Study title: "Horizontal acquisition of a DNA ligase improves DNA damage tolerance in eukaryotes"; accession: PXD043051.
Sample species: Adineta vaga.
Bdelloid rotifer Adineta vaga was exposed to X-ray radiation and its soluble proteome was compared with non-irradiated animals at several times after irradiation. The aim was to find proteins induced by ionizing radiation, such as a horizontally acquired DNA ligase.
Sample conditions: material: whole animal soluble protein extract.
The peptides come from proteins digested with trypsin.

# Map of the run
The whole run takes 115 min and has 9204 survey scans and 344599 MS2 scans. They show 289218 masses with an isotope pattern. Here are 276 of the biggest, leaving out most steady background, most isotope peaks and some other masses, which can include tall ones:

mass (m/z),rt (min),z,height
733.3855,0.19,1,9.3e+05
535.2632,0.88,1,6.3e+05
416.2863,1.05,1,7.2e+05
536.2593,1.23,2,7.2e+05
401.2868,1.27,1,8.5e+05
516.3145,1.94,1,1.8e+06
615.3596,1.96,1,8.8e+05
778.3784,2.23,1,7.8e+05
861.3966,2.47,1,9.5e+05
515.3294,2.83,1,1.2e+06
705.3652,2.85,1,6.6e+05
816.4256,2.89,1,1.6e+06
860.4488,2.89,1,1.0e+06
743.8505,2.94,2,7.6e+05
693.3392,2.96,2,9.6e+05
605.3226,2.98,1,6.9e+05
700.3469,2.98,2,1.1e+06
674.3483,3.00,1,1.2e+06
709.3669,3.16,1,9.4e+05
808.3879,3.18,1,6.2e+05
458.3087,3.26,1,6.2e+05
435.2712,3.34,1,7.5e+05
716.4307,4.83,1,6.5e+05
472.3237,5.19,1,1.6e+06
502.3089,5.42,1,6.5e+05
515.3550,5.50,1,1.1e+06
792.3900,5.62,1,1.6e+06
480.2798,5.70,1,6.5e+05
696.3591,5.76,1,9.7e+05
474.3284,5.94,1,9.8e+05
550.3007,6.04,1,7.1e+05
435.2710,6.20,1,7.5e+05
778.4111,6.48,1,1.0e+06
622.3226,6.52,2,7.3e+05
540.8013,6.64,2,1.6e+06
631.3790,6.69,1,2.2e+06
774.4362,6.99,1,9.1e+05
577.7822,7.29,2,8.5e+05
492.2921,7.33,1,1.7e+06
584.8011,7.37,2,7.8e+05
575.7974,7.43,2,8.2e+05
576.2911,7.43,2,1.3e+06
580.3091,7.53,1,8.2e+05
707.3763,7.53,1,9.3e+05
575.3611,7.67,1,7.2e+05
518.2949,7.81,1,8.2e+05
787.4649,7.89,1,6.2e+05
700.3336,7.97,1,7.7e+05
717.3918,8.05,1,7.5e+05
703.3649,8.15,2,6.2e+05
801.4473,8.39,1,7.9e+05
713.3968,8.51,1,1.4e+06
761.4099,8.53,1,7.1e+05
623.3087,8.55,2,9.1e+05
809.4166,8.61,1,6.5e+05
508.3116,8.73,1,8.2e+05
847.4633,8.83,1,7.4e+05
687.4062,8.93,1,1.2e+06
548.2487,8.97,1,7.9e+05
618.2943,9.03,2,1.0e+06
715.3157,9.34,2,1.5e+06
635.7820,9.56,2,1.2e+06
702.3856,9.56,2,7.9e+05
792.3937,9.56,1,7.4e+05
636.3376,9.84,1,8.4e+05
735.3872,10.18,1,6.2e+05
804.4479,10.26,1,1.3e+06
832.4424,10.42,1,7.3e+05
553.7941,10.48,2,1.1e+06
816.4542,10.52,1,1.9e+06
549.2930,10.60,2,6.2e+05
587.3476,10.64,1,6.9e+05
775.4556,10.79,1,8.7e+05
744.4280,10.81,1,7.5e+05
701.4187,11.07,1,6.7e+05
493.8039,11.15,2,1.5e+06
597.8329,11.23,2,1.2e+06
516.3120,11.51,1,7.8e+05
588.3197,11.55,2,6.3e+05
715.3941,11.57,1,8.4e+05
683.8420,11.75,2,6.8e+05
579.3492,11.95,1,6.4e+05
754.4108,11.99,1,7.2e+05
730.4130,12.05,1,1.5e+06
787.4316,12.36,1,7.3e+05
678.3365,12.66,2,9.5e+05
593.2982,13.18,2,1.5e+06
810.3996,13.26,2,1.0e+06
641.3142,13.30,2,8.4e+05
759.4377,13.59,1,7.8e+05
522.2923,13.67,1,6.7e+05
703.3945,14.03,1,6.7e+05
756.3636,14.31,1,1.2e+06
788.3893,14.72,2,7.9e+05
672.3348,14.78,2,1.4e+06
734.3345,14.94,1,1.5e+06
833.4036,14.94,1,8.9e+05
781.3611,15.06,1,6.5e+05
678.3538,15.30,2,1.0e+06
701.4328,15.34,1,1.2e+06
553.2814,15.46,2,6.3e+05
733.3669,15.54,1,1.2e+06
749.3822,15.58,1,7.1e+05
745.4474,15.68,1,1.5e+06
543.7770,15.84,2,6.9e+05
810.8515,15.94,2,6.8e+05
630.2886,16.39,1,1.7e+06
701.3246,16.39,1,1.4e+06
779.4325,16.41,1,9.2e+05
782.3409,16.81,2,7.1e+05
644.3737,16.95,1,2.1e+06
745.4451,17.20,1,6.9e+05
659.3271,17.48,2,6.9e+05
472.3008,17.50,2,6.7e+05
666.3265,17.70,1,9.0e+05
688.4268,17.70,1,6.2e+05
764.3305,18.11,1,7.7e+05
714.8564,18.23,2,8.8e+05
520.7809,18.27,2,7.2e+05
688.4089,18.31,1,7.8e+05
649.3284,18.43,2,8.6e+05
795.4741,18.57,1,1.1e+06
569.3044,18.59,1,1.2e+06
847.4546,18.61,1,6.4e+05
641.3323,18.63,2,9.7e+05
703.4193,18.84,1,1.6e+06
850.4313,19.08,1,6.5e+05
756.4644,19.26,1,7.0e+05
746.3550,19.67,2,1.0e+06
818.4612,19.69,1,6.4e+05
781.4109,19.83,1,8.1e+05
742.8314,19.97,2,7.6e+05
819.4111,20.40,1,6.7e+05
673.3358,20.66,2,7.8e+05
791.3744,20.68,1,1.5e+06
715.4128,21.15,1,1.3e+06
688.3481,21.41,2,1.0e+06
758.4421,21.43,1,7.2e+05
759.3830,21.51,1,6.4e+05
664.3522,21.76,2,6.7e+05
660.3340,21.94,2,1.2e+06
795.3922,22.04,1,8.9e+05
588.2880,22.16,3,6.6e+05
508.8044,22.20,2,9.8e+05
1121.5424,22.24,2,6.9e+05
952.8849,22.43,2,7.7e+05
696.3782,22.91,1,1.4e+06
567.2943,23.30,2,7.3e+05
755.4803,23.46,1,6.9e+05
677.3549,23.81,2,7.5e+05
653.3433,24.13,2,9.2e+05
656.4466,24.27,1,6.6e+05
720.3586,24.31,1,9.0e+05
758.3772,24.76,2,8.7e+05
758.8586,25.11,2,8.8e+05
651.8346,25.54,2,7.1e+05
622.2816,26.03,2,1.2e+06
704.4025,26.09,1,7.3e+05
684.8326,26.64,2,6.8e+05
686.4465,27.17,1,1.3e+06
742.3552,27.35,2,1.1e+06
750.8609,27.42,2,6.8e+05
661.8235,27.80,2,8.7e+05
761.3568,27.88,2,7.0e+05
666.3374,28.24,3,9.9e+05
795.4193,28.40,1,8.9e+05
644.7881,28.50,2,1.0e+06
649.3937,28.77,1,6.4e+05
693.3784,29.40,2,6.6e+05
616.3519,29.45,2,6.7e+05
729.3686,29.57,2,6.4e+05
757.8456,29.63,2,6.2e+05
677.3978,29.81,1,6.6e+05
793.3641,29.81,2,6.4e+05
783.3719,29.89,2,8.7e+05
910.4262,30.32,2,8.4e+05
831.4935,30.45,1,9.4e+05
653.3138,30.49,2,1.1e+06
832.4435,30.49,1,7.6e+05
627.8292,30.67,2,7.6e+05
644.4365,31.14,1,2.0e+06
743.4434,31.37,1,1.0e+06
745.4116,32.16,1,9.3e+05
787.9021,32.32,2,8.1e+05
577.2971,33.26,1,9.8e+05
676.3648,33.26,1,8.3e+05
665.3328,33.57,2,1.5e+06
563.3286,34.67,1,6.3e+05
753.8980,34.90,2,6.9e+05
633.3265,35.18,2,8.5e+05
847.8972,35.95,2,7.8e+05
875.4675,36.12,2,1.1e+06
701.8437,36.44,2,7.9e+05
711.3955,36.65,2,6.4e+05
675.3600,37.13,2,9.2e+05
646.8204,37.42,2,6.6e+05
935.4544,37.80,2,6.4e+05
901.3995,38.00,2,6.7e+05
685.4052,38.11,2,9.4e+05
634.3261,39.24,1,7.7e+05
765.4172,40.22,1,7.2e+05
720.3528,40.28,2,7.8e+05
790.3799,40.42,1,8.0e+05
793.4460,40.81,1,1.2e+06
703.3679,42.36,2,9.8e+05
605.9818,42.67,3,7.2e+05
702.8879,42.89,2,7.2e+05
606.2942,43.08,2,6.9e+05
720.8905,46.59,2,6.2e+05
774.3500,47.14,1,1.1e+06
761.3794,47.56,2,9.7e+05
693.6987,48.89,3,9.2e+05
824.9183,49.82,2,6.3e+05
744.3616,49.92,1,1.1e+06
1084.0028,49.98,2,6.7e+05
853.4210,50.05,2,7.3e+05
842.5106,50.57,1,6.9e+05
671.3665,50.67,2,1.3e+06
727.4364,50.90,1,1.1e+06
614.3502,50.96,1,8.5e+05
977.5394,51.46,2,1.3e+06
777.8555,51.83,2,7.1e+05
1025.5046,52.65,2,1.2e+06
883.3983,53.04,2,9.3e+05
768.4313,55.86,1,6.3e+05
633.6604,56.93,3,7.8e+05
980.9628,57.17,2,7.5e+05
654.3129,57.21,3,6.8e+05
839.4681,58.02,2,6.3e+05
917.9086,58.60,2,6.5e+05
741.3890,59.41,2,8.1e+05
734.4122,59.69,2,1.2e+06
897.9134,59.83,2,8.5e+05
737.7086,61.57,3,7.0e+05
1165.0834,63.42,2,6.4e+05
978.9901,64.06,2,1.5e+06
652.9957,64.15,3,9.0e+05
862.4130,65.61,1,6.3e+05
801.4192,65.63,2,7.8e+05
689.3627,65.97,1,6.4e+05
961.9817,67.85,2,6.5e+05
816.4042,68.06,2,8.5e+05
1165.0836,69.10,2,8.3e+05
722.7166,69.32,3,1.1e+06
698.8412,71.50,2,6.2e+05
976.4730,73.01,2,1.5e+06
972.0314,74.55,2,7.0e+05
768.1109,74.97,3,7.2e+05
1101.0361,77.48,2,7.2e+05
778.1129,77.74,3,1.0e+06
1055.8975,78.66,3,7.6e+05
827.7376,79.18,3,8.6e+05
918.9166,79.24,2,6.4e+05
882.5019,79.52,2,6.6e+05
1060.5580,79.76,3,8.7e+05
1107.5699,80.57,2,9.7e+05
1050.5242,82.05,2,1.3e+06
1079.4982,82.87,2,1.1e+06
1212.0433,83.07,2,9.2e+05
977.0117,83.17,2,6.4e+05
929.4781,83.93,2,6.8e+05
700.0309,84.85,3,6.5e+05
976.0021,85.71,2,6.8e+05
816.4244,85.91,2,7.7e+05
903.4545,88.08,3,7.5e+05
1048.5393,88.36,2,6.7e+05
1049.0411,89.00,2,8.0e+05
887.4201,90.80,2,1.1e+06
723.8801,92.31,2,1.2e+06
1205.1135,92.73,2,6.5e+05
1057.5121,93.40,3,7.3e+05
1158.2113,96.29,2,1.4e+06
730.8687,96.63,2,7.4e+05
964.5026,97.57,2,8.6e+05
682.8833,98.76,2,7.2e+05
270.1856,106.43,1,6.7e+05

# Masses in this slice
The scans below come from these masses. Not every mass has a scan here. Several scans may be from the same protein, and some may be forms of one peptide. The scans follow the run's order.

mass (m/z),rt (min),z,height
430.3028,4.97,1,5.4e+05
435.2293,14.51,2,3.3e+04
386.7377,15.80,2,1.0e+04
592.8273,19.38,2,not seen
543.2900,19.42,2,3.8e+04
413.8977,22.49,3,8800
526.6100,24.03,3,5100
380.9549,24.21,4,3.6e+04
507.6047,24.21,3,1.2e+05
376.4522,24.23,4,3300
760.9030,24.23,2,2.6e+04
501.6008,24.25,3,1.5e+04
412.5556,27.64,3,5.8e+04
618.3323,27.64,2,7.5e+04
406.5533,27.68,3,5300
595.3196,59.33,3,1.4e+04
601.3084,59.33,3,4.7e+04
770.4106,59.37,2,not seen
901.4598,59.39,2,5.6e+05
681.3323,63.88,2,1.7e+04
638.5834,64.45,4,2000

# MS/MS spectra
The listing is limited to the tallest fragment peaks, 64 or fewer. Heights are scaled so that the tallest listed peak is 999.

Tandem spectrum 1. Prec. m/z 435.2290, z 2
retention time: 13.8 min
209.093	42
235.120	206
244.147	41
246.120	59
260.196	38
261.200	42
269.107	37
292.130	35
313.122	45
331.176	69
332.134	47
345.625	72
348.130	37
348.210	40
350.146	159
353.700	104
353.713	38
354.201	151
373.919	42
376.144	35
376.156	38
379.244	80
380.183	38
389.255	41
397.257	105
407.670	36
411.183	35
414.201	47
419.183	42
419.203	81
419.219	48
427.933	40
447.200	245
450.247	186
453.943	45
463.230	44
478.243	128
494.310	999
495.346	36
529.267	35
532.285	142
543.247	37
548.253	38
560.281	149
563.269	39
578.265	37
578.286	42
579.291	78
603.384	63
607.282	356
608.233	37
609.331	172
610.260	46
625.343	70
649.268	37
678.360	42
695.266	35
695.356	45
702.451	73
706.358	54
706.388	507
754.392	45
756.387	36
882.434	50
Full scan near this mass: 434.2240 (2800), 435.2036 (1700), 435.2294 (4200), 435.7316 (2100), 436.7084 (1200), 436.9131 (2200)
Proposed peptide: YPDPHIK - 95%
Source protein: 40S ribosomal protein S4 (BJG266_LOCUS19806, A0A815RPL5, Adineta steineri)
Fragment assignments: y2 260.196 | y3 397.257 | y4 494.310 | y5 609.331 | y6 706.388 | y6(2+) 353.700 | b3 376.156 | b5 610.260 | y3-H2O 379.244 | internal-DPH 350.146 | internal-PDPH 447.200 | internal-DPHI 463.230 | internal-PDPHI 560.281

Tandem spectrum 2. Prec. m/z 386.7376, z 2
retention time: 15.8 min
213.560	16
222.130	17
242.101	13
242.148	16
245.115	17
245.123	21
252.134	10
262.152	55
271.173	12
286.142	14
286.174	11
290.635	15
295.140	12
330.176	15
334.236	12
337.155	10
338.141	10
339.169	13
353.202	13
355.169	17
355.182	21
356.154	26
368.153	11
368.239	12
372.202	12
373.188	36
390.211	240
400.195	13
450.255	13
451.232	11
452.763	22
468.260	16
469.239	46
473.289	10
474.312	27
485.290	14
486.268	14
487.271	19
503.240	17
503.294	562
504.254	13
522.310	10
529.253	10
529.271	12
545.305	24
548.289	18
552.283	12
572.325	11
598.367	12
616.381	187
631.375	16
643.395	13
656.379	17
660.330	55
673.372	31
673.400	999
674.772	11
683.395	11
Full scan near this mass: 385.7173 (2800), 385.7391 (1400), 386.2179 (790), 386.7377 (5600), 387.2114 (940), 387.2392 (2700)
Proposed peptide: VGIIQSR - 98%
Source protein: 40S ribosomal protein S4 (BJG266_LOCUS19806, A0A815RPL5, Adineta steineri)
Fragment assignments: y2 262.152 | y3 390.211 | y4 503.294 | y5 616.381 | y6 673.400 | y2-NH3 245.123 | y3-H2O 372.202 | y3-NH3 373.188 | y4-H2O 485.290 | y4-NH3 486.268 | y6-NH3 656.379

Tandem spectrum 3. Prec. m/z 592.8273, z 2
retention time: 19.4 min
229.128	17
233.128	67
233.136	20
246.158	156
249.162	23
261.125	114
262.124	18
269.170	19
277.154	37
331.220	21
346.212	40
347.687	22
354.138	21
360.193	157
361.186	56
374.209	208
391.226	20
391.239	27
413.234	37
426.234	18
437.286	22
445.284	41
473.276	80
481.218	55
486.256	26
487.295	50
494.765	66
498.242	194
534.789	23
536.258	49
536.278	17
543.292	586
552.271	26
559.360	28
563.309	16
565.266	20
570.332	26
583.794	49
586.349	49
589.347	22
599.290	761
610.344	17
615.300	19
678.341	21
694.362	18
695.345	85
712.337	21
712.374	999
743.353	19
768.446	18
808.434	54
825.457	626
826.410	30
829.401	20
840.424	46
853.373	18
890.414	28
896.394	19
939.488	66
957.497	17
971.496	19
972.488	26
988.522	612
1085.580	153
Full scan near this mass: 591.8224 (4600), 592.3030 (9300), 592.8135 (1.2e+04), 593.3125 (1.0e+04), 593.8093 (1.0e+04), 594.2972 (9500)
Proposed peptide: VPYIITHDAR - 35%; else VPYILTHDAR - 30%; else VPYLLTHDAR - 30%
Source protein: 40S ribosomal protein S4 (BJG266_LOCUS19806, A0A815RPL5, Adineta steineri)
Fragment assignments (first sequence): y2 246.158 | y3 361.186 | y4 498.242 | y5 599.290 | y6 712.374 | y7 825.457 | y7(2+) 413.234 | y8 988.522 | y8(2+) 494.765 | y9 1085.580 | y9(2+) 543.292 | b3 360.193 | b4 473.276 | b8 939.488 | y2-NH3 229.128 | y4-NH3 481.218 | y6-H2O 694.362 | y6-NH3 695.345 | y6-H2O(2+) 347.687 | y7-NH3 808.434 | y8-NH3 971.496 | y8-NH3(2+) 486.256 | a4 445.284 | internal-PY-CO 233.128 | internal-YI-CO 249.162 | internal-PY 261.125 | internal-YI 277.154 | internal-THD 354.138 | internal-PYI 374.209 | internal-PYII 487.295

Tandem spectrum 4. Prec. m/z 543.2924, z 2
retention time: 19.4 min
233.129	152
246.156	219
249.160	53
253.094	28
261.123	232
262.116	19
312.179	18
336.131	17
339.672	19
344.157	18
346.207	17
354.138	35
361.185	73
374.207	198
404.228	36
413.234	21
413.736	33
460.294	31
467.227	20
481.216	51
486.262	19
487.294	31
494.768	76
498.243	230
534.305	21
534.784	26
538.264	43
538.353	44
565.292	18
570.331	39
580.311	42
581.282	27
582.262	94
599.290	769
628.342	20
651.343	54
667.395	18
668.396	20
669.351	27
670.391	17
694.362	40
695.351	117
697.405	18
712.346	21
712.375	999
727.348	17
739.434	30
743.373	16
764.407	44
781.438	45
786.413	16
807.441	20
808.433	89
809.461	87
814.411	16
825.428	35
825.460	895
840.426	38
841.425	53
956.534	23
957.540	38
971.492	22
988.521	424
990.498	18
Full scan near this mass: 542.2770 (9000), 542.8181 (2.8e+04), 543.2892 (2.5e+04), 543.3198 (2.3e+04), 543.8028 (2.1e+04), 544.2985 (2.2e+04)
Proposed peptide: PYIITHDAR - 35%; else PYILTHDAR - 30%; else PYLLTHDAR - 30%
Source protein: 40S ribosomal protein S4 (BJG266_LOCUS19806, A0A815RPL5, Adineta steineri)
Fragment assignments (first sequence): y2 246.156 | y3 361.185 | y4 498.243 | y5 599.290 | y6 712.375 | y7 825.460 | y7(2+) 413.234 | y8 988.521 | y8(2+) 494.768 | b2 261.123 | b3 374.207 | b4 487.294 | b7 840.426 | y3-NH3 344.157 | y4-NH3 481.216 | y5-H2O 581.282 | y5-NH3 582.262 | y6-H2O 694.362 | y6-NH3 695.351 | y7-H2O 807.441 | y7-NH3 808.433 | y7-H2O(2+) 404.228 | y8-NH3 971.492 | b5-H2O 570.331 | a2 233.129 | precursor-NH3(2+) 534.784 | internal-HD 253.094 | internal-THD-H2O 336.131 | internal-THD 354.138 | internal-ITHD 467.227

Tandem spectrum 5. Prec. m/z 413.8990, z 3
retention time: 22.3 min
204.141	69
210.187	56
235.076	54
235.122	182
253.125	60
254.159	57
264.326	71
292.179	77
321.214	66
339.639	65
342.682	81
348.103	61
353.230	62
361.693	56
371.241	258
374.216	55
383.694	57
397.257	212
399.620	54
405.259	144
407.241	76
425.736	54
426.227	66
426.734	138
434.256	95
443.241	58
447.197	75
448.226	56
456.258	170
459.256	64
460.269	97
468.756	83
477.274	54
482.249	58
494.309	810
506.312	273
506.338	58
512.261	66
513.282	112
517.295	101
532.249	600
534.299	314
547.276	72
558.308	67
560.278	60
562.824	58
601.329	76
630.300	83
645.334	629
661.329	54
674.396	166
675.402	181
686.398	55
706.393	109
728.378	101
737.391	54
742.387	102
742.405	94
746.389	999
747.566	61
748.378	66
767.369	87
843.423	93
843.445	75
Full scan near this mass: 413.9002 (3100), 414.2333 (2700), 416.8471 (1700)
Relative to scan 1, the neutral mass is about 370.23 Da heavier. The peaks in common include scan 1's y3, y4 and y6. Shifted by that mass: that scan's b3 to 746.389 (b6 here).
Proposed peptide: TIRYPDPHIK - 98%
Source protein: 40S ribosomal protein S4 (BJG266_LOCUS19806, A0A815RPL5, Adineta steineri)
Fragment assignments: y3 397.257 | y4 494.309 | y6 706.393 | y8(2+) 513.282 | b3 371.241 | b4 534.299 | b6 746.389 | b7 843.445 | y4-NH3 477.274 | y7-H2O(2+) 426.227 | b3-H2O 353.230 | b6-H2O 728.378 | a4 506.312 | internal-PDPH 447.197

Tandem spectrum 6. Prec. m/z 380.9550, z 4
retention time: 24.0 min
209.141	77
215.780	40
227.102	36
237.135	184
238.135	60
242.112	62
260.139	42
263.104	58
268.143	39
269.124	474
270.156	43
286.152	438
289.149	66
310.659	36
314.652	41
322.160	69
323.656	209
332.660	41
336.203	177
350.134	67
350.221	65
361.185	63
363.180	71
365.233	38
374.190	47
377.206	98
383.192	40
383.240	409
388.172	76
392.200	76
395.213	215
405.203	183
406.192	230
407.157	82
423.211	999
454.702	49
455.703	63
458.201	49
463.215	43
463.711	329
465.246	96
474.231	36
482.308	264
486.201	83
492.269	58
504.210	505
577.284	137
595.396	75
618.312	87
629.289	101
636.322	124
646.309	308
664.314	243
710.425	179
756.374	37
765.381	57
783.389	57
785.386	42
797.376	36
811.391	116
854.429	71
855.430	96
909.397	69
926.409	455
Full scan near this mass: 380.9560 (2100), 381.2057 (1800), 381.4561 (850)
Proposed peptide: ERHPGSFDIVHVK - 99%
Source protein: 40S ribosomal protein S4 (BJG266_LOCUS19806, A0A815RPL5, Adineta steineri)
Fragment assignments: y3 383.240 | y4 482.308 | y5 595.396 | y6 710.425 | b2 286.152 | b3 423.211 | b5 577.284 | b5(2+) 289.149 | b6 664.314 | b6(2+) 332.660 | b7 811.391 | b7(2+) 406.192 | b8 926.409 | b8(2+) 463.711 | y3-H2O 365.233 | y9-H2O(2+) 492.269 | b2-H2O 268.143 | b2-NH3 269.124 | b3-H2O 405.203 | b6-H2O 646.309 | b6-H2O(2+) 323.656 | b8-NH3 909.397 | b8-H2O(2+) 454.702 | a3 395.213 | a6 636.322 | a7 783.389 | internal-VH-CO 209.141 | internal-VH 237.135 | internal-PGS 242.112 | internal-FD 263.104 | internal-VHV 336.203 | internal-SFD 350.134 | internal-IVH 350.221 | internal-GSFD 407.157 | internal-DIVH 465.246 | internal-PGSFD 504.210 | internal-VH isotope 238.135

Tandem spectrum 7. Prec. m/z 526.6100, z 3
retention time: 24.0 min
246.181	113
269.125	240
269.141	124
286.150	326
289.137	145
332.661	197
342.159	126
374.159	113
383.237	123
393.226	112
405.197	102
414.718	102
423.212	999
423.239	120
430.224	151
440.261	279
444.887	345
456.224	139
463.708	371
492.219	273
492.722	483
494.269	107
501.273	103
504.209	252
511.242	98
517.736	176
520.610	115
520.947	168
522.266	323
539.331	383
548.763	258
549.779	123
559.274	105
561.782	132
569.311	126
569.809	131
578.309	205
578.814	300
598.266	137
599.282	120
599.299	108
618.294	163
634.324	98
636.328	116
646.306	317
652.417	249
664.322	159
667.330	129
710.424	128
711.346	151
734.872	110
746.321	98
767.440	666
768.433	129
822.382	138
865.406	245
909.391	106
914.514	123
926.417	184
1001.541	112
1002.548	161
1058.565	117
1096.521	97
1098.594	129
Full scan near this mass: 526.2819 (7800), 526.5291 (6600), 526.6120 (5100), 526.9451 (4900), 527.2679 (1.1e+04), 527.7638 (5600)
Relative to scan 6, the neutral mass is about 57.02 Da heavier. The peaks in common include that scan's b2, b3, b6, b6(2+), b8 and b8(2+). Moved by the same mass: that scan's y3 to 440.261, y4 to 539.331, y5 to 652.417, y6 to 767.440.
Proposed peptide: ERHPGSFDIVH(cam)VK - 70%; else anything else - 30%
Source protein: 40S ribosomal protein S4 (BJG266_LOCUS19806, A0A815RPL5, Adineta steineri), if the peptide is right
Fragment assignments: y2 246.181 | y3 440.261 | y4 539.331 | y5 652.417 | y6 767.440 | y7 914.514 | y8 1001.541 | y8(2+) 501.273 | y9 1058.565 | y10(2+) 578.309 | b2 286.150 | b3 423.212 | b6 664.322 | b6(2+) 332.661 | b8 926.417 | b8(2+) 463.708 | y3-NH3 423.239 | y10-H2O(2+) 569.311 | b2-NH3 269.125 | b3-H2O 405.197 | b5-H2O 559.274 | b6-H2O 646.306 | b8-NH3 909.391 | b9-H2O(2+) 511.242 | precursor-H2O(3+) 520.610 | internal-VH(cam)V 393.226 | internal-PGSFD 504.209 | internal-DIVH(cam) 522.266 | precursor-H2O(3+) isotope 520.947 | y10-H2O(2+) isotope 569.809

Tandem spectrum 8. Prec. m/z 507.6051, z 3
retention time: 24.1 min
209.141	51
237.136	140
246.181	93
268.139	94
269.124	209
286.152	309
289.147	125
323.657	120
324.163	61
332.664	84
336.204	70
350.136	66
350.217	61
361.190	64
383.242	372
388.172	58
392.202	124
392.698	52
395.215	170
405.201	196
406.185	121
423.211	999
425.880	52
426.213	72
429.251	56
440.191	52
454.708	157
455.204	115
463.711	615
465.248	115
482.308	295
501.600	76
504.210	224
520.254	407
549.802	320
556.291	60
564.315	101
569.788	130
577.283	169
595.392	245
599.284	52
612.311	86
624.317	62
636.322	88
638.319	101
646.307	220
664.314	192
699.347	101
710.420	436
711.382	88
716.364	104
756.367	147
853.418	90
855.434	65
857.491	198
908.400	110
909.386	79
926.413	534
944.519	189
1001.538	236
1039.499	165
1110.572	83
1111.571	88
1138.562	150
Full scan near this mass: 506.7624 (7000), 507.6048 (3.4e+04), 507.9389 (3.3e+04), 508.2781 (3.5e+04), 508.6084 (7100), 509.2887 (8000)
The same neutral mass as scan 6, in a different charge state and at about the same time. Recurring here: scan 6's b6, b6(2+), b8, b8(2+), y3, y4, y5 and y6.
Proposed peptide: ERHPGSFDIVHVK - 99%
Source protein: 40S ribosomal protein S4 (BJG266_LOCUS19806, A0A815RPL5, Adineta steineri)
Fragment assignments: y2 246.181 | y3 383.242 | y4 482.308 | y5 595.392 | y6 710.420 | y7 857.491 | y7(2+) 429.251 | y8 944.519 | y9 1001.538 | y10(2+) 549.802 | b2 286.152 | b3 423.211 | b4 520.254 | b5 577.283 | b5(2+) 289.147 | b6 664.314 | b6(2+) 332.664 | b8 926.413 | b8(2+) 463.711 | b9 1039.499 | b10 1138.562 | b10(2+) 569.788 | b11(2+) 638.319 | b2-H2O 268.139 | b2-NH3 269.124 | b3-H2O 405.201 | b3-NH3 406.185 | b6-H2O 646.307 | b6-H2O(2+) 323.657 | b8-H2O 908.400 | b8-NH3 909.386 | b8-H2O(2+) 454.708 | b8-NH3(2+) 455.204 | a3 395.215 | a6 636.322 | a10 1110.572 | precursor-H2O(3+) 501.600 | internal-VH-CO 209.141 | internal-VH 237.136 | internal-VHV 336.204 | internal-SFD 350.136 | internal-IVH 350.217 | internal-DIVH 465.248 | internal-PGSFD 504.210 | a10 isotope 1111.571

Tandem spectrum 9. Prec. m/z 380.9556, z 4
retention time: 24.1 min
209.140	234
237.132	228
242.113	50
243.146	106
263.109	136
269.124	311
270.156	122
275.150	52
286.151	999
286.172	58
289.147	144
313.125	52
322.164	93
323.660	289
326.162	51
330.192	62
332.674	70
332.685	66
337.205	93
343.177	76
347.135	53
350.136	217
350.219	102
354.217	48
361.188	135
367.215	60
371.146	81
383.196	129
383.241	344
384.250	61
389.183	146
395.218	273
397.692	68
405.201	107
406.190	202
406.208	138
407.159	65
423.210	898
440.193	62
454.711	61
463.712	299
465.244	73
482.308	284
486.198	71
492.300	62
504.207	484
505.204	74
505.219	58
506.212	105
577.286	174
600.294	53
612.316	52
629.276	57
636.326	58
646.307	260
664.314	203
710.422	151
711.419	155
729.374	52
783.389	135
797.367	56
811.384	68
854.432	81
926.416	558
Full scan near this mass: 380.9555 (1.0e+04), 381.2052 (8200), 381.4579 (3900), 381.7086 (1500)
The same neutral mass as scan 8, at another charge and at about the same time. Shared peaks include scan 8's b5, b5(2+), b6, b8, b8(2+), y3, y4 and y6.
Proposed peptide: ERHPGSFDIVHVK - 99%
Source protein: 40S ribosomal protein S4 (BJG266_LOCUS19806, A0A815RPL5, Adineta steineri)
Fragment assignments: y3 383.241 | y4 482.308 | y6 710.422 | b2 286.151 | b3 423.210 | b5 577.286 | b5(2+) 289.147 | b6 664.314 | b7 811.384 | b7(2+) 406.190 | b8 926.416 | b8(2+) 463.712 | b2-NH3 269.124 | b3-H2O 405.201 | b6-H2O 646.307 | b6-H2O(2+) 323.660 | b8-H2O(2+) 454.711 | a3 395.218 | a6 636.326 | a7 783.389 | internal-PGS 242.113 | internal-SFD 350.136 | internal-IVH 350.219 | internal-PGSF 389.183 | internal-GSFD 407.159 | internal-DIVH 465.244 | internal-PGSFD 504.207

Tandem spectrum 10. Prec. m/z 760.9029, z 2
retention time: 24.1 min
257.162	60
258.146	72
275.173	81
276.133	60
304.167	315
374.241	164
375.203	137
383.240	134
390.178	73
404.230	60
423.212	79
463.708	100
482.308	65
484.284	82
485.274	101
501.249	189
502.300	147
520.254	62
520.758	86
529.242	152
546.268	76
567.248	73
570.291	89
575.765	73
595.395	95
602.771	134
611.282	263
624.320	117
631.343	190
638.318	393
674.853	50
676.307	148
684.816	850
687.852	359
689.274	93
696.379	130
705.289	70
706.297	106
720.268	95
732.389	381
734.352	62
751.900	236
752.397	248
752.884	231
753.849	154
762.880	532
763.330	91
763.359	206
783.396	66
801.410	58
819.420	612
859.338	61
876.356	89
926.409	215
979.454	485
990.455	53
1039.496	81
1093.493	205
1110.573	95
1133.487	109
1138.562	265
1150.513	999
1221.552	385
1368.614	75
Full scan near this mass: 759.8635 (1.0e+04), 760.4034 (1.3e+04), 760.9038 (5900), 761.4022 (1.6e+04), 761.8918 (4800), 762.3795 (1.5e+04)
Same neutral mass as scan 6, in a different charge state and at about the same time. Recurring here: that scan's b3, b8, b8(2+), y3, y4 and y5.
Proposed peptide: ERHPGSFDIVHVK - 99%
Source protein: 40S ribosomal protein S4 (BJG266_LOCUS19806, A0A815RPL5, Adineta steineri)
Fragment assignments: y3 383.240 | y4 482.308 | y5 595.395 | y12(2+) 696.379 | b3 423.212 | b4 520.254 | b8 926.409 | b8(2+) 463.708 | b9 1039.496 | b10 1138.562 | b11(2+) 638.318 | b12(2+) 687.852 | a10 1110.573 | precursor-H2O(2+) 751.900 | precursor-NH3(2+) 752.397

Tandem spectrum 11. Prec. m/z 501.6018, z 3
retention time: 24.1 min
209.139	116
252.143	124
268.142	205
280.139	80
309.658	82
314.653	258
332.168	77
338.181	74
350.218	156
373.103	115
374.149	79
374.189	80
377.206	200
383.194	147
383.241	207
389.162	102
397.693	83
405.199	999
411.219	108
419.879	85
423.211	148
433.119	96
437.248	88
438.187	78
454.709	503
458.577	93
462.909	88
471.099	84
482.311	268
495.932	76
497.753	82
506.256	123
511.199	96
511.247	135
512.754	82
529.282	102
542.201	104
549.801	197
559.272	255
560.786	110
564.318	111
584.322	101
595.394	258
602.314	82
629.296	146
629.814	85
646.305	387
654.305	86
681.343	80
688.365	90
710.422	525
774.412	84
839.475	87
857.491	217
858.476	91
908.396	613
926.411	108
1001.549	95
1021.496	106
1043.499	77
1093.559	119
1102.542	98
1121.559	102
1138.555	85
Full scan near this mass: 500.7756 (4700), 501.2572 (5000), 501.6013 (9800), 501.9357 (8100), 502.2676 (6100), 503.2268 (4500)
Relative to scan 6, this peptide measures about 18.01 Da lighter. Recurring here: that scan's y3, y4, y5 and y6. Shifted by that mass, divided by the ion's charge: that scan's b2 to 268.142, b3 to 405.199, b5 to 559.272, b5(2+) to 280.139, b6 to 646.305.
Proposed peptide: (pyro)-ERHPGSFDIVHVK - 70%; else anything else - 30%
Source protein: 40S ribosomal protein S4 (BJG266_LOCUS19806, A0A815RPL5, Adineta steineri), if the peptide is right
Fragment assignments: y3 383.241 | y4 482.311 | y5 595.394 | y6 710.422 | y7 857.491 | y9 1001.549 | y10(2+) 549.801 | b2 268.142 | b3 405.199 | b5 559.272 | b5(2+) 280.139 | b6 646.305 | b8 908.396 | b8(2+) 454.709 | b9 1021.496 | b9(2+) 511.247 | b10(2+) 560.786 | y7-H2O 839.475 | b6-H2O(2+) 314.653 | b10-H2O 1102.542 | a3 377.206 | precursor-NH3(3+) 495.932 | internal-IVH 350.218

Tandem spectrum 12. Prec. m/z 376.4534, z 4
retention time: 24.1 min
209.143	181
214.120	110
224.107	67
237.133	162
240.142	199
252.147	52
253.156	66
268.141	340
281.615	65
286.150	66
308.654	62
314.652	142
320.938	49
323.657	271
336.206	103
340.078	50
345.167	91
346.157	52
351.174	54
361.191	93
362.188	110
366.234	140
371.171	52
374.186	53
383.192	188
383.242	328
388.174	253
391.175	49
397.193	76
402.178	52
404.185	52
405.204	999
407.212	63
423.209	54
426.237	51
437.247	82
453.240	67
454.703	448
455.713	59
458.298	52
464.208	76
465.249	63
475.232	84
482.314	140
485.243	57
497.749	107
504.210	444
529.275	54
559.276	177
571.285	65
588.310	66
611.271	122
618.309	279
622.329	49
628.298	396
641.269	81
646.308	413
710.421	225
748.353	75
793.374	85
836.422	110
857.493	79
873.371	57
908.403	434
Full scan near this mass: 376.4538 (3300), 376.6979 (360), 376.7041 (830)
Proposed peptide: unassigned

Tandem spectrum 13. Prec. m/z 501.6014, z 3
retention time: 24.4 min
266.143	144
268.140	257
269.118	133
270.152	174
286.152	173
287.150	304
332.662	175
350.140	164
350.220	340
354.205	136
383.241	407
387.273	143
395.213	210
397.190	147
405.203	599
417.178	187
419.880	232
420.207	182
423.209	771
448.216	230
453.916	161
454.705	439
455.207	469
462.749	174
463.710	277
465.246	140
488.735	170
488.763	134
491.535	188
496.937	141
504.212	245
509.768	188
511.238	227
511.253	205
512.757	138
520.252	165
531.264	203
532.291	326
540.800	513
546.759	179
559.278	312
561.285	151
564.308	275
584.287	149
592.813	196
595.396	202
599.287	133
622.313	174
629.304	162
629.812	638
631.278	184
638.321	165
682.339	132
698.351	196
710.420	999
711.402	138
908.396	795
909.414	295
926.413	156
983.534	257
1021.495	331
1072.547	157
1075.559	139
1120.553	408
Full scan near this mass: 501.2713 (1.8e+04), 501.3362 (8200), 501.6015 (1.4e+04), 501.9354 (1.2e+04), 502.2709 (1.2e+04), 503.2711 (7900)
Proposed peptide: none found

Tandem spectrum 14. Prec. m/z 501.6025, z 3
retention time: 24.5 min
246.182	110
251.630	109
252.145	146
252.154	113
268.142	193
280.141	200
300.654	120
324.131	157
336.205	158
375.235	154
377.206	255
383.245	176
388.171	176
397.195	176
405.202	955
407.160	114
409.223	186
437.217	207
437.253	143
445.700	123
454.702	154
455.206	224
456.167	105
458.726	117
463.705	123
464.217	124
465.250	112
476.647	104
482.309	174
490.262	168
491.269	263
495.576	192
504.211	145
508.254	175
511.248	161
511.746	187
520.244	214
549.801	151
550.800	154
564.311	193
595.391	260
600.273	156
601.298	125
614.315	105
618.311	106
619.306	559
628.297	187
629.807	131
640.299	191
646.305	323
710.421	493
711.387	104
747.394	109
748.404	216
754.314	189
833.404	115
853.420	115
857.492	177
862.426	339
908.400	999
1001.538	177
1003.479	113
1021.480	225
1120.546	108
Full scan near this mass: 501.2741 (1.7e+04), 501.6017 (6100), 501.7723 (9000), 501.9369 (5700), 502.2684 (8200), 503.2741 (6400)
Compared with scan 6, the neutral mass is about 18.01 Da lighter. The peaks in common include scan 6's y3, y4, y5 and y6. Moved by the same mass, divided by the ion's charge: that scan's b2 to 268.142, b3 to 405.202, b5(2+) to 280.141, b6 to 646.305, b7(2+) to 397.195.
Proposed peptide: (pyro)-ERHPGSFDIVHVK - 75%; else anything else - 25%
Source protein: 40S ribosomal protein S4 (BJG266_LOCUS19806, A0A815RPL5, Adineta steineri), if the peptide is right
Fragment assignments: y2 246.182 | y3 383.245 | y4 482.309 | y5 595.391 | y6 710.421 | y7 857.492 | y9 1001.538 | y10(2+) 549.801 | b2 268.142 | b3 405.202 | b4(2+) 251.630 | b5(2+) 280.141 | b6 646.305 | b7(2+) 397.195 | b8 908.400 | b8(2+) 454.702 | b9 1021.480 | b9(2+) 511.248 | b10 1120.546 | b3-NH3 388.171 | b6-H2O 628.297 | b8-H2O(2+) 445.700 | b9-H2O 1003.479 | a3 377.206 | a6 618.311 | internal-VHV 336.205 | internal-GSFD 407.160 | internal-PGSFD 504.211 | b9(2+) isotope 511.746

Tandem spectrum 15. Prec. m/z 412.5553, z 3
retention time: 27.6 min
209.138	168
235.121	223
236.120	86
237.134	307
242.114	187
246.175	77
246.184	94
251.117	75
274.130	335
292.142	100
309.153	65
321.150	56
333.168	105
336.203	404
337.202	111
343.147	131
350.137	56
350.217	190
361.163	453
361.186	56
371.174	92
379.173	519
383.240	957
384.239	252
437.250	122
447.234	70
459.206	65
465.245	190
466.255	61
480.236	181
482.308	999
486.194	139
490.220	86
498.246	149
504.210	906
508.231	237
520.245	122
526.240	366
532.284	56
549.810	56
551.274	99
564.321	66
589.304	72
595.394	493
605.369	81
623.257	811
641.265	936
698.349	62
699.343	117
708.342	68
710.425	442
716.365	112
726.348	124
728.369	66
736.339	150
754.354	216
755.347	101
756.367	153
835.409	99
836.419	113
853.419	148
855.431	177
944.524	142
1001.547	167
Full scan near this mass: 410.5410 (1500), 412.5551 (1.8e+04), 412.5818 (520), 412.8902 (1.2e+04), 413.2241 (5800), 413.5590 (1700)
Compared with scan 6, the neutral mass is about 285.15 Da lighter. Recurring here: that scan's y3, y4, y5 and y6. Moved by the same mass: scan 6's b5 to 292.142 (b3 here), b6 to 379.173 (b4 here), b7 to 526.240 (b5 here), b8 to 641.265 (b6 here).
Proposed peptide: HPGSFDIVHVK - 99%
Source protein: 40S ribosomal protein S4 (BJG266_LOCUS19806, A0A815RPL5, Adineta steineri)
Fragment assignments: y2 246.184 | y3 383.240 | y4 482.308 | y5 595.394 | y6 710.425 | y8 944.524 | y9 1001.547 | y10(2+) 549.810 | b2 235.121 | b3 292.142 | b4 379.173 | b5 526.240 | b6 641.265 | b7 754.354 | b8 853.419 | b3-H2O 274.130 | b4-H2O 361.163 | b5-H2O 508.231 | b6-H2O 623.257 | b7-H2O 736.339 | b8-H2O 835.409 | a5 498.246 | internal-VH 237.134 | internal-PGS 242.114 | internal-VHV 336.203 | internal-SFD 350.137 | internal-DIVH 465.245 | internal-PGSFD 504.210

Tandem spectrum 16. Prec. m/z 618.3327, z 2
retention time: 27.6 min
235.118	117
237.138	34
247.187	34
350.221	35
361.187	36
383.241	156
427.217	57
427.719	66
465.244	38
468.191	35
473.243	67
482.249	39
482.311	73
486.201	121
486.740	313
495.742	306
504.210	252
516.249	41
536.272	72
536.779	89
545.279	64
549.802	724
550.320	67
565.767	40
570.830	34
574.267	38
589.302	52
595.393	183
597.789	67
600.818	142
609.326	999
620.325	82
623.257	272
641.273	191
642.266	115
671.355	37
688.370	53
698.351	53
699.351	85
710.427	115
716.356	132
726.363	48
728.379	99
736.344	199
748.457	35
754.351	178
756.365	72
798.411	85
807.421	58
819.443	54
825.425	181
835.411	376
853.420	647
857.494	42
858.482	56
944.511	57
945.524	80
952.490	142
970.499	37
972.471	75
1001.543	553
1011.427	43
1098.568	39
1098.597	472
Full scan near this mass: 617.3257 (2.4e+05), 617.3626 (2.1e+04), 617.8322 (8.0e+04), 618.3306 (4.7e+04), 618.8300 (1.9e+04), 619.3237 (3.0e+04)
The same neutral mass as scan 15, at another charge and at about the same time. Shared peaks include that scan's b8, y3, y4, y5, y6, y8, y9 and y10(2+).
Proposed peptide: HPGSFDIVHVK - 99%
Source protein: 40S ribosomal protein S4 (BJG266_LOCUS19806, A0A815RPL5, Adineta steineri)
Fragment assignments: y3 383.241 | y4 482.311 | y5 595.393 | y6 710.427 | y7 857.494 | y8 944.511 | y9 1001.543 | y10 1098.597 | y10(2+) 549.802 | b2 235.118 | b6 641.273 | b7 754.351 | b8 853.420 | b8(2+) 427.217 | b9(2+) 495.742 | b10(2+) 545.279 | b6-H2O 623.257 | b7-H2O 736.344 | b8-H2O 835.411 | b9-H2O 972.471 | b9-H2O(2+) 486.740 | b10-H2O(2+) 536.272 | a7 726.363 | a8 825.425 | precursor-H2O(2+) 609.326 | internal-IVH 350.221 | internal-DIVH 465.244 | internal-PGSFD 504.210 | b10-H2O(2+) isotope 536.779

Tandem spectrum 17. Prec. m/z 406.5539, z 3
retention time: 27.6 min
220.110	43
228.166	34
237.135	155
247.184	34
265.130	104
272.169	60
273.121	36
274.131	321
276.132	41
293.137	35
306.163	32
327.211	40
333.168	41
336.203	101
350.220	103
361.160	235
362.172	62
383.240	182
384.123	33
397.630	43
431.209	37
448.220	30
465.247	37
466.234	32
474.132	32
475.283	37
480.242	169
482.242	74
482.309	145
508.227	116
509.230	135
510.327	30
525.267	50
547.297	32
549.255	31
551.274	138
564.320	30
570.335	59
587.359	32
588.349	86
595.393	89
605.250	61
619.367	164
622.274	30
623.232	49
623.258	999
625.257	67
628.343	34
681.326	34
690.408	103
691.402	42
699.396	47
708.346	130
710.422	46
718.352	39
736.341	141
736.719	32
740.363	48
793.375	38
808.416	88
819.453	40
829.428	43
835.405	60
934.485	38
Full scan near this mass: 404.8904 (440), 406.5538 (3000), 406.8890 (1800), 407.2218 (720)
Compared with scan 15, this peptide measures about 18.00 Da lighter. The peaks in common include scan 15's y3, y4, y5 and y6. Moved by the same mass: that scan's b4 to 361.160, b5 to 508.227, b6 to 623.258, b7 to 736.341, b8 to 835.405.
Proposed peptide: HPGS(-h2o)FDIVHVK - 75%; else anything else - 25%
Source protein: 40S ribosomal protein S4 (BJG266_LOCUS19806, A0A815RPL5, Adineta steineri), if the peptide is right
Fragment assignments: y3 383.240 | y4 482.309 | y5 595.393 | y6 710.422 | b4 361.160 | b5 508.227 | b6 623.258 | b7 736.341 | b8 835.405 | b3-H2O 274.131 | b6-H2O 605.250 | a4 333.168 | a7 708.346 | internal-VH 237.135 | internal-VHV 336.203 | internal-IVH 350.220 | internal-DIVH 465.247

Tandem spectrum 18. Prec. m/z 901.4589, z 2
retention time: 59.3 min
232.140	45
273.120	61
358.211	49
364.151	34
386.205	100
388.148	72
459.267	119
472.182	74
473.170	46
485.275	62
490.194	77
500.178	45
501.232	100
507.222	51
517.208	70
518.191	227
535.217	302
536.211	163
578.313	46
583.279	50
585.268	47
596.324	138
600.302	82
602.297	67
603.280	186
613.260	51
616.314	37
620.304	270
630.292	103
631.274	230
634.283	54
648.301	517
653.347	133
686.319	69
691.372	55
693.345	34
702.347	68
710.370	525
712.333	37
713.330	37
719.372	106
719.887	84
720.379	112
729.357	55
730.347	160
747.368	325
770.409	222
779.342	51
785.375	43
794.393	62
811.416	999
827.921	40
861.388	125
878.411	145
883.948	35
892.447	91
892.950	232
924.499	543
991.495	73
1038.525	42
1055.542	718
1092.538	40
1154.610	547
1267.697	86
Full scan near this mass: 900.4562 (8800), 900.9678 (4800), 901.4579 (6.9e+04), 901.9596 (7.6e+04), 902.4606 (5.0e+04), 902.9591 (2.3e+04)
Proposed peptide: FDTGNIVMITGGHNLGR - 99%
Source protein: 40S ribosomal protein S4 (BJG266_LOCUS19806, A0A815RPL5, Adineta steineri)
Fragment assignments: y2 232.140 | y4 459.267 | y5 596.324 | y6 653.347 | y7 710.370 | y8 811.416 | y9 924.499 | y10 1055.542 | y11 1154.610 | y12 1267.697 | y13(2+) 691.372 | y14(2+) 719.887 | y15(2+) 770.409 | y16(2+) 827.921 | b3 364.151 | b5 535.217 | b6 648.301 | b7 747.368 | b8 878.411 | b9 991.495 | b10 1092.538 | y7-NH3 693.345 | y8-NH3 794.393 | y10-NH3 1038.525 | b5-H2O 517.208 | b5-NH3 518.191 | b6-H2O 630.292 | b6-NH3 631.274 | b7-NH3 730.347 | b8-NH3 861.388 | a5 507.222 | a6 620.304 | a7 719.372 | precursor-H2O(2+) 892.447 | precursor-NH3(2+) 892.950 | internal-TGN 273.120 | internal-TGNI 386.205 | internal-DTGN 388.148

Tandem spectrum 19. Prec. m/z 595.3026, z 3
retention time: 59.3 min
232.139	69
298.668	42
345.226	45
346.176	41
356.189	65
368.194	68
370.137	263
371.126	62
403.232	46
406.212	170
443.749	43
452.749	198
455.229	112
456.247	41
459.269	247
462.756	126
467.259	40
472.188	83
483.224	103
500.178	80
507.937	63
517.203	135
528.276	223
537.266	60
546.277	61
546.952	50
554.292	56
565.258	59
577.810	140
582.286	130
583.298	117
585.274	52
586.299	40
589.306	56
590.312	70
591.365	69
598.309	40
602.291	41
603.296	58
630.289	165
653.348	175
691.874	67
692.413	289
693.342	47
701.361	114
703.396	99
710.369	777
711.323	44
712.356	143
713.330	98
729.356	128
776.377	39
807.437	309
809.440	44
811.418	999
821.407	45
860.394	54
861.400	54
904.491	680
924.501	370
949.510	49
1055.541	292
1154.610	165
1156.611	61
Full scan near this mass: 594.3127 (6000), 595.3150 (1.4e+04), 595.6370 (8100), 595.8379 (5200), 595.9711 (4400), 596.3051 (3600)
Against scan 18, this peptide measures about 18.02 Da lighter. Shared peaks include that scan's y2, y4, y6, y7, y8, y9, y10 and y11. Moved by the same mass: scan 18's b5 to 517.203, b6 to 630.289, b7 to 729.356, b8 to 860.394.
Proposed peptide: FDT(-h2o)GNIVMITGGHNLGR - 55%; else FD(-h2o)TGNIVMITGGHNLGR - 30%
Source protein: 40S ribosomal protein S4 (BJG266_LOCUS19806, A0A815RPL5, Adineta steineri)
Fragment assignments (first sequence): y2 232.139 | y3 345.226 | y4 459.269 | y5(2+) 298.668 | y6 653.348 | y7 710.369 | y8 811.418 | y8(2+) 406.212 | y9 924.501 | y9(2+) 462.756 | y10 1055.541 | y10(2+) 528.276 | y11 1154.610 | y11(2+) 577.810 | y15(3+) 507.937 | y16(3+) 546.277 | b5 517.203 | b6 630.289 | b7 729.356 | b8 860.394 | y7-NH3 693.342 | b5-NH3 500.178 | a6 602.291 | a7 701.361 | internal-T(-h2o)GNI 368.194 | internal-DT(-h2o)GN 370.137 | b8 isotope 861.400

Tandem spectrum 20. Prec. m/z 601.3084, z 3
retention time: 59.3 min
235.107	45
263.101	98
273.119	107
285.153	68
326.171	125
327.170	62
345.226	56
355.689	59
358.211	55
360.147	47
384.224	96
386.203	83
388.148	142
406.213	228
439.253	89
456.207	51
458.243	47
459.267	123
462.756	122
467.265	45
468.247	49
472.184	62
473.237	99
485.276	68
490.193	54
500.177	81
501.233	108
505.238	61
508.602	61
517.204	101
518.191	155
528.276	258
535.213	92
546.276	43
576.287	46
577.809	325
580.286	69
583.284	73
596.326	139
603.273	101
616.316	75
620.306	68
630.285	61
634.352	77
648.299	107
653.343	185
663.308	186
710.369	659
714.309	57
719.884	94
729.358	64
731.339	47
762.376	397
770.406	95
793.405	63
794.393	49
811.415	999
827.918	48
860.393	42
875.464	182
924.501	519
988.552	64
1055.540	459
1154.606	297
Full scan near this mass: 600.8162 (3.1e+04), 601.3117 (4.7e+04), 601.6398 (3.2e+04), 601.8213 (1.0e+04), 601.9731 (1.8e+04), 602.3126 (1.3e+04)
The same neutral mass as scan 18, at another charge and at about the same time. Recurring here: scan 18's y7, y8, y9, y10, y11, y14(2+), y15(2+) and y16(2+).
Proposed peptide: FDTGNIVMITGGHNLGR - 99%
Source protein: 40S ribosomal protein S4 (BJG266_LOCUS19806, A0A815RPL5, Adineta steineri)
Fragment assignments: y3 345.226 | y4 459.267 | y5 596.326 | y6 653.343 | y7 710.369 | y7(2+) 355.689 | y8 811.415 | y8(2+) 406.213 | y9 924.501 | y9(2+) 462.756 | y10 1055.540 | y10(2+) 528.276 | y11 1154.606 | y11(2+) 577.809 | y12(2+) 634.352 | y14(2+) 719.884 | y15(2+) 770.406 | y16(2+) 827.918 | b2 263.101 | b5 535.213 | b6 648.299 | y8-H2O 793.405 | y8-NH3 794.393 | b5-H2O 517.204 | b5-NH3 518.191 | b6-H2O 630.285 | b8-H2O 860.393 | a2 235.107 | a6 620.306 | internal-TGN 273.119 | internal-GNI 285.153 | internal-GNIV 384.224 | internal-TGNI 386.203 | internal-DTGN 388.148 | internal-NIVM 458.243
Looks chimeric with: DPLIVSAGWDK, 2+, precursor 600.82. Ions: b3 326.171 | b4 439.253 | y4 505.238 | y6 663.308 | y7 762.376 | y8 875.464 | y9 988.552

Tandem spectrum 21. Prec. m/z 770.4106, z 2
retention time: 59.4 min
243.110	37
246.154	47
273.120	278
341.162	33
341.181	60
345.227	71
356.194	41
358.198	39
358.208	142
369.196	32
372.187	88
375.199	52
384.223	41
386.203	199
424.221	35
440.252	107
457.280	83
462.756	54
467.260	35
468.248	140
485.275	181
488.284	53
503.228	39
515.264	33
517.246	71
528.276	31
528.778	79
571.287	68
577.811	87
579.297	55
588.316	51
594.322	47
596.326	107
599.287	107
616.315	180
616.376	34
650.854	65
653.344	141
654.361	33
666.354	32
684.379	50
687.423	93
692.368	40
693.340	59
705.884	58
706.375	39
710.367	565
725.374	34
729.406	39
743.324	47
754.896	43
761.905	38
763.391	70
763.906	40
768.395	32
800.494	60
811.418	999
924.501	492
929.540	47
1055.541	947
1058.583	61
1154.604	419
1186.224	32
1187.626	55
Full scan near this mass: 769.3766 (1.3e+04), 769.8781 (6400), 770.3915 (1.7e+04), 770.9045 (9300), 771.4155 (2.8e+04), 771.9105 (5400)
Compared with scan 18, this peptide measures about 262.10 Da lighter. The peaks in common include that scan's y5, y6, y7, y8, y9, y10 and y11. Shifted by that mass: that scan's b5 to 273.120 (b3 here), b6 to 386.203 (b4 here), b7 to 485.275 (b5 here), b8 to 616.315 (b6 here), b9 to 729.406 (b7 here).
Proposed peptide: TGNIVMITGGHNLGR - 99%
Source protein: 40S ribosomal protein S4 (BJG266_LOCUS19806, A0A815RPL5, Adineta steineri)
Fragment assignments: y3 345.227 | y5 596.326 | y6 653.344 | y7 710.367 | y8 811.418 | y9 924.501 | y9(2+) 462.756 | y10 1055.541 | y10(2+) 528.276 | y11 1154.604 | y11(2+) 577.811 | b3 273.120 | b4 386.203 | b5 485.275 | b6 616.315 | b7 729.406 | y5-NH3 579.297 | y7-NH3 693.340 | b5-H2O 467.260 | b5-NH3 468.248 | b6-NH3 599.287 | a4 358.208 | a5 457.280 | a6 588.316 | precursor-NH3(2+) 761.905 | internal-GNIV 384.223

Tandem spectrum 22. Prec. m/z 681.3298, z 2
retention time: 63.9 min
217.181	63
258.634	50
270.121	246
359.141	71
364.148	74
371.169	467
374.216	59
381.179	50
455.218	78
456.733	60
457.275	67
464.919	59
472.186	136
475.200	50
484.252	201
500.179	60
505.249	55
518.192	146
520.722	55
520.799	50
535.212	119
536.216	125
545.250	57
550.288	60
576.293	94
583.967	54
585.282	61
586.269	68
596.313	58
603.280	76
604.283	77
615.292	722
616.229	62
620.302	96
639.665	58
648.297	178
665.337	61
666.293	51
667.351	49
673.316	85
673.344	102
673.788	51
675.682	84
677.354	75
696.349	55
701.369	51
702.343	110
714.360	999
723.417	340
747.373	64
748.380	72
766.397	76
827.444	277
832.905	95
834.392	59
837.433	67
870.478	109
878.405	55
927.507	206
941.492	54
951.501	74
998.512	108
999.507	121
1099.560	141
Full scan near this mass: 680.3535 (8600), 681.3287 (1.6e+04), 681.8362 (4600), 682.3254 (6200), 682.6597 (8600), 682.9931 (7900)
Compared with scan 18, this peptide measures about 440.26 Da lighter. Shared peaks include scan 18's b3, b5, b6, b7 and b8. Shifted by that mass, divided by the ion's charge: that scan's y9 to 484.252 (y5 here), y10 to 615.292 (y6 here), y11 to 714.360 (y7 here), y12 to 827.444 (y8 here), y15(2+) to 550.288 (y11(2+) here).
Proposed peptide: FDTGNIVMITGGH - 99%
Source protein: 40S ribosomal protein S4 (BJG266_LOCUS19806, A0A815RPL5, Adineta steineri)
Fragment assignments: y3 270.121 | y4 371.169 | y5 484.252 | y6 615.292 | y7 714.360 | y8 827.444 | y9 941.492 | y10 998.512 | y11 1099.560 | y11(2+) 550.288 | b3 364.148 | b5 535.212 | b6 648.297 | b7 747.373 | b8 878.405 | y7-H2O 696.349 | b5-NH3 518.192 | a6 620.302 | y10 isotope 999.507

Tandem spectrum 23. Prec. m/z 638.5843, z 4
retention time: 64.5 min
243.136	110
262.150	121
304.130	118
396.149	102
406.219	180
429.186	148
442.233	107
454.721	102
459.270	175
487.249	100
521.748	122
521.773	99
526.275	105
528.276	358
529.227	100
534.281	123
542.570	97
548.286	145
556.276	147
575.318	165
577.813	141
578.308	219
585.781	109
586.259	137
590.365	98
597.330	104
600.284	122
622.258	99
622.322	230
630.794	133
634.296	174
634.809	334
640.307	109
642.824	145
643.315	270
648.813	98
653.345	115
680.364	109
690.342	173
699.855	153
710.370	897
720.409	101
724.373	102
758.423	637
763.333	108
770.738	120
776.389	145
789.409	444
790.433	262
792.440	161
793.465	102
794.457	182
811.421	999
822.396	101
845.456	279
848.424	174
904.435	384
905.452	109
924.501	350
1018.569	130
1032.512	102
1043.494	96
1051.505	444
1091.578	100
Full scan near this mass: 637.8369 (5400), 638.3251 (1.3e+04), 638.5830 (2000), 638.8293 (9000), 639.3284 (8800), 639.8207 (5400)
Compared with scan 20, the neutral mass is about 749.40 Da heavier. Shared peaks include that scan's y4, y6, y7, y8, y8(2+), y9, y10(2+) and y11(2+).
Proposed peptide: IEEHIKFDTGNIVMITGGHNLGR - 90%
Source protein: 40S ribosomal protein S4 (BJG266_LOCUS19806, A0A815RPL5, Adineta steineri)
Fragment assignments: y4 459.270 | y6 653.345 | y7 710.370 | y8 811.421 | y8(2+) 406.219 | y9 924.501 | y10(2+) 528.276 | y11(2+) 577.813 | b2 243.136 | b5 622.322 | b11(2+) 642.824 | b9-H2O(2+) 548.286 | b11-NH3(2+) 634.296

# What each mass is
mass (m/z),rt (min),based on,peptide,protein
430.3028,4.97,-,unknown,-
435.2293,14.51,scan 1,YPDPHIK,40S ribosomal protein S4 (A0A815RPL5)
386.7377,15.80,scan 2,VGIIQSR,40S ribosomal protein S4 (A0A815RPL5)
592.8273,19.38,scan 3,VPYIITHDAR (I or L uncertain),40S ribosomal protein S4 (A0A815RPL5)
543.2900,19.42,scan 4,PYIITHDAR (I or L uncertain),40S ribosomal protein S4 (A0A815RPL5)
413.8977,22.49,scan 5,TIRYPDPHIK,40S ribosomal protein S4 (A0A815RPL5)
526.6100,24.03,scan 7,ERHPGSFDIVH(cam)VK (uncertain),"40S ribosomal protein S4 (A0A815RPL5), if the peptide is right"
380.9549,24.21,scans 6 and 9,ERHPGSFDIVHVK,40S ribosomal protein S4 (A0A815RPL5)
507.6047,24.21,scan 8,ERHPGSFDIVHVK,40S ribosomal protein S4 (A0A815RPL5)
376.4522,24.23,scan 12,unknown,-
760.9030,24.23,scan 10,ERHPGSFDIVHVK,40S ribosomal protein S4 (A0A815RPL5)
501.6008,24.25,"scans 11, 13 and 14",(pyro)-ERHPGSFDIVHVK (uncertain),"40S ribosomal protein S4 (A0A815RPL5), if the peptide is right"
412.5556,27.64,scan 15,HPGSFDIVHVK,40S ribosomal protein S4 (A0A815RPL5)
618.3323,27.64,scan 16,HPGSFDIVHVK,40S ribosomal protein S4 (A0A815RPL5)
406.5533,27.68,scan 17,HPGS(-h2o)FDIVHVK (uncertain),"40S ribosomal protein S4 (A0A815RPL5), if the peptide is right"
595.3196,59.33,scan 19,FDT(-h2o)GNIVMITGGHNLGR (site uncertain),40S ribosomal protein S4 (A0A815RPL5)
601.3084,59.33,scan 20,FDTGNIVMITGGHNLGR,40S ribosomal protein S4 (A0A815RPL5)
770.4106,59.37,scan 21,TGNIVMITGGHNLGR,40S ribosomal protein S4 (A0A815RPL5)
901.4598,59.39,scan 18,FDTGNIVMITGGHNLGR,40S ribosomal protein S4 (A0A815RPL5)
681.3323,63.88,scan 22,FDTGNIVMITGGH,40S ribosomal protein S4 (A0A815RPL5)
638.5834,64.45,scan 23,IEEHIKFDTGNIVMITGGHNLGR,40S ribosomal protein S4 (A0A815RPL5)

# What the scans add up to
- Scans 1, 2, 3, 4, 5, 6, 8, 9, 10, 15, 16, 18, 19, 20, 21, 22 and 23: 11 peptides of 40S ribosomal protein S4 (BJG266_LOCUS19806, A0A815RPL5, Adineta steineri). These scans cover residues 137-156 and 170-212 of its 262 residues. Scans 7, 11, 14 and 17 may belong here too.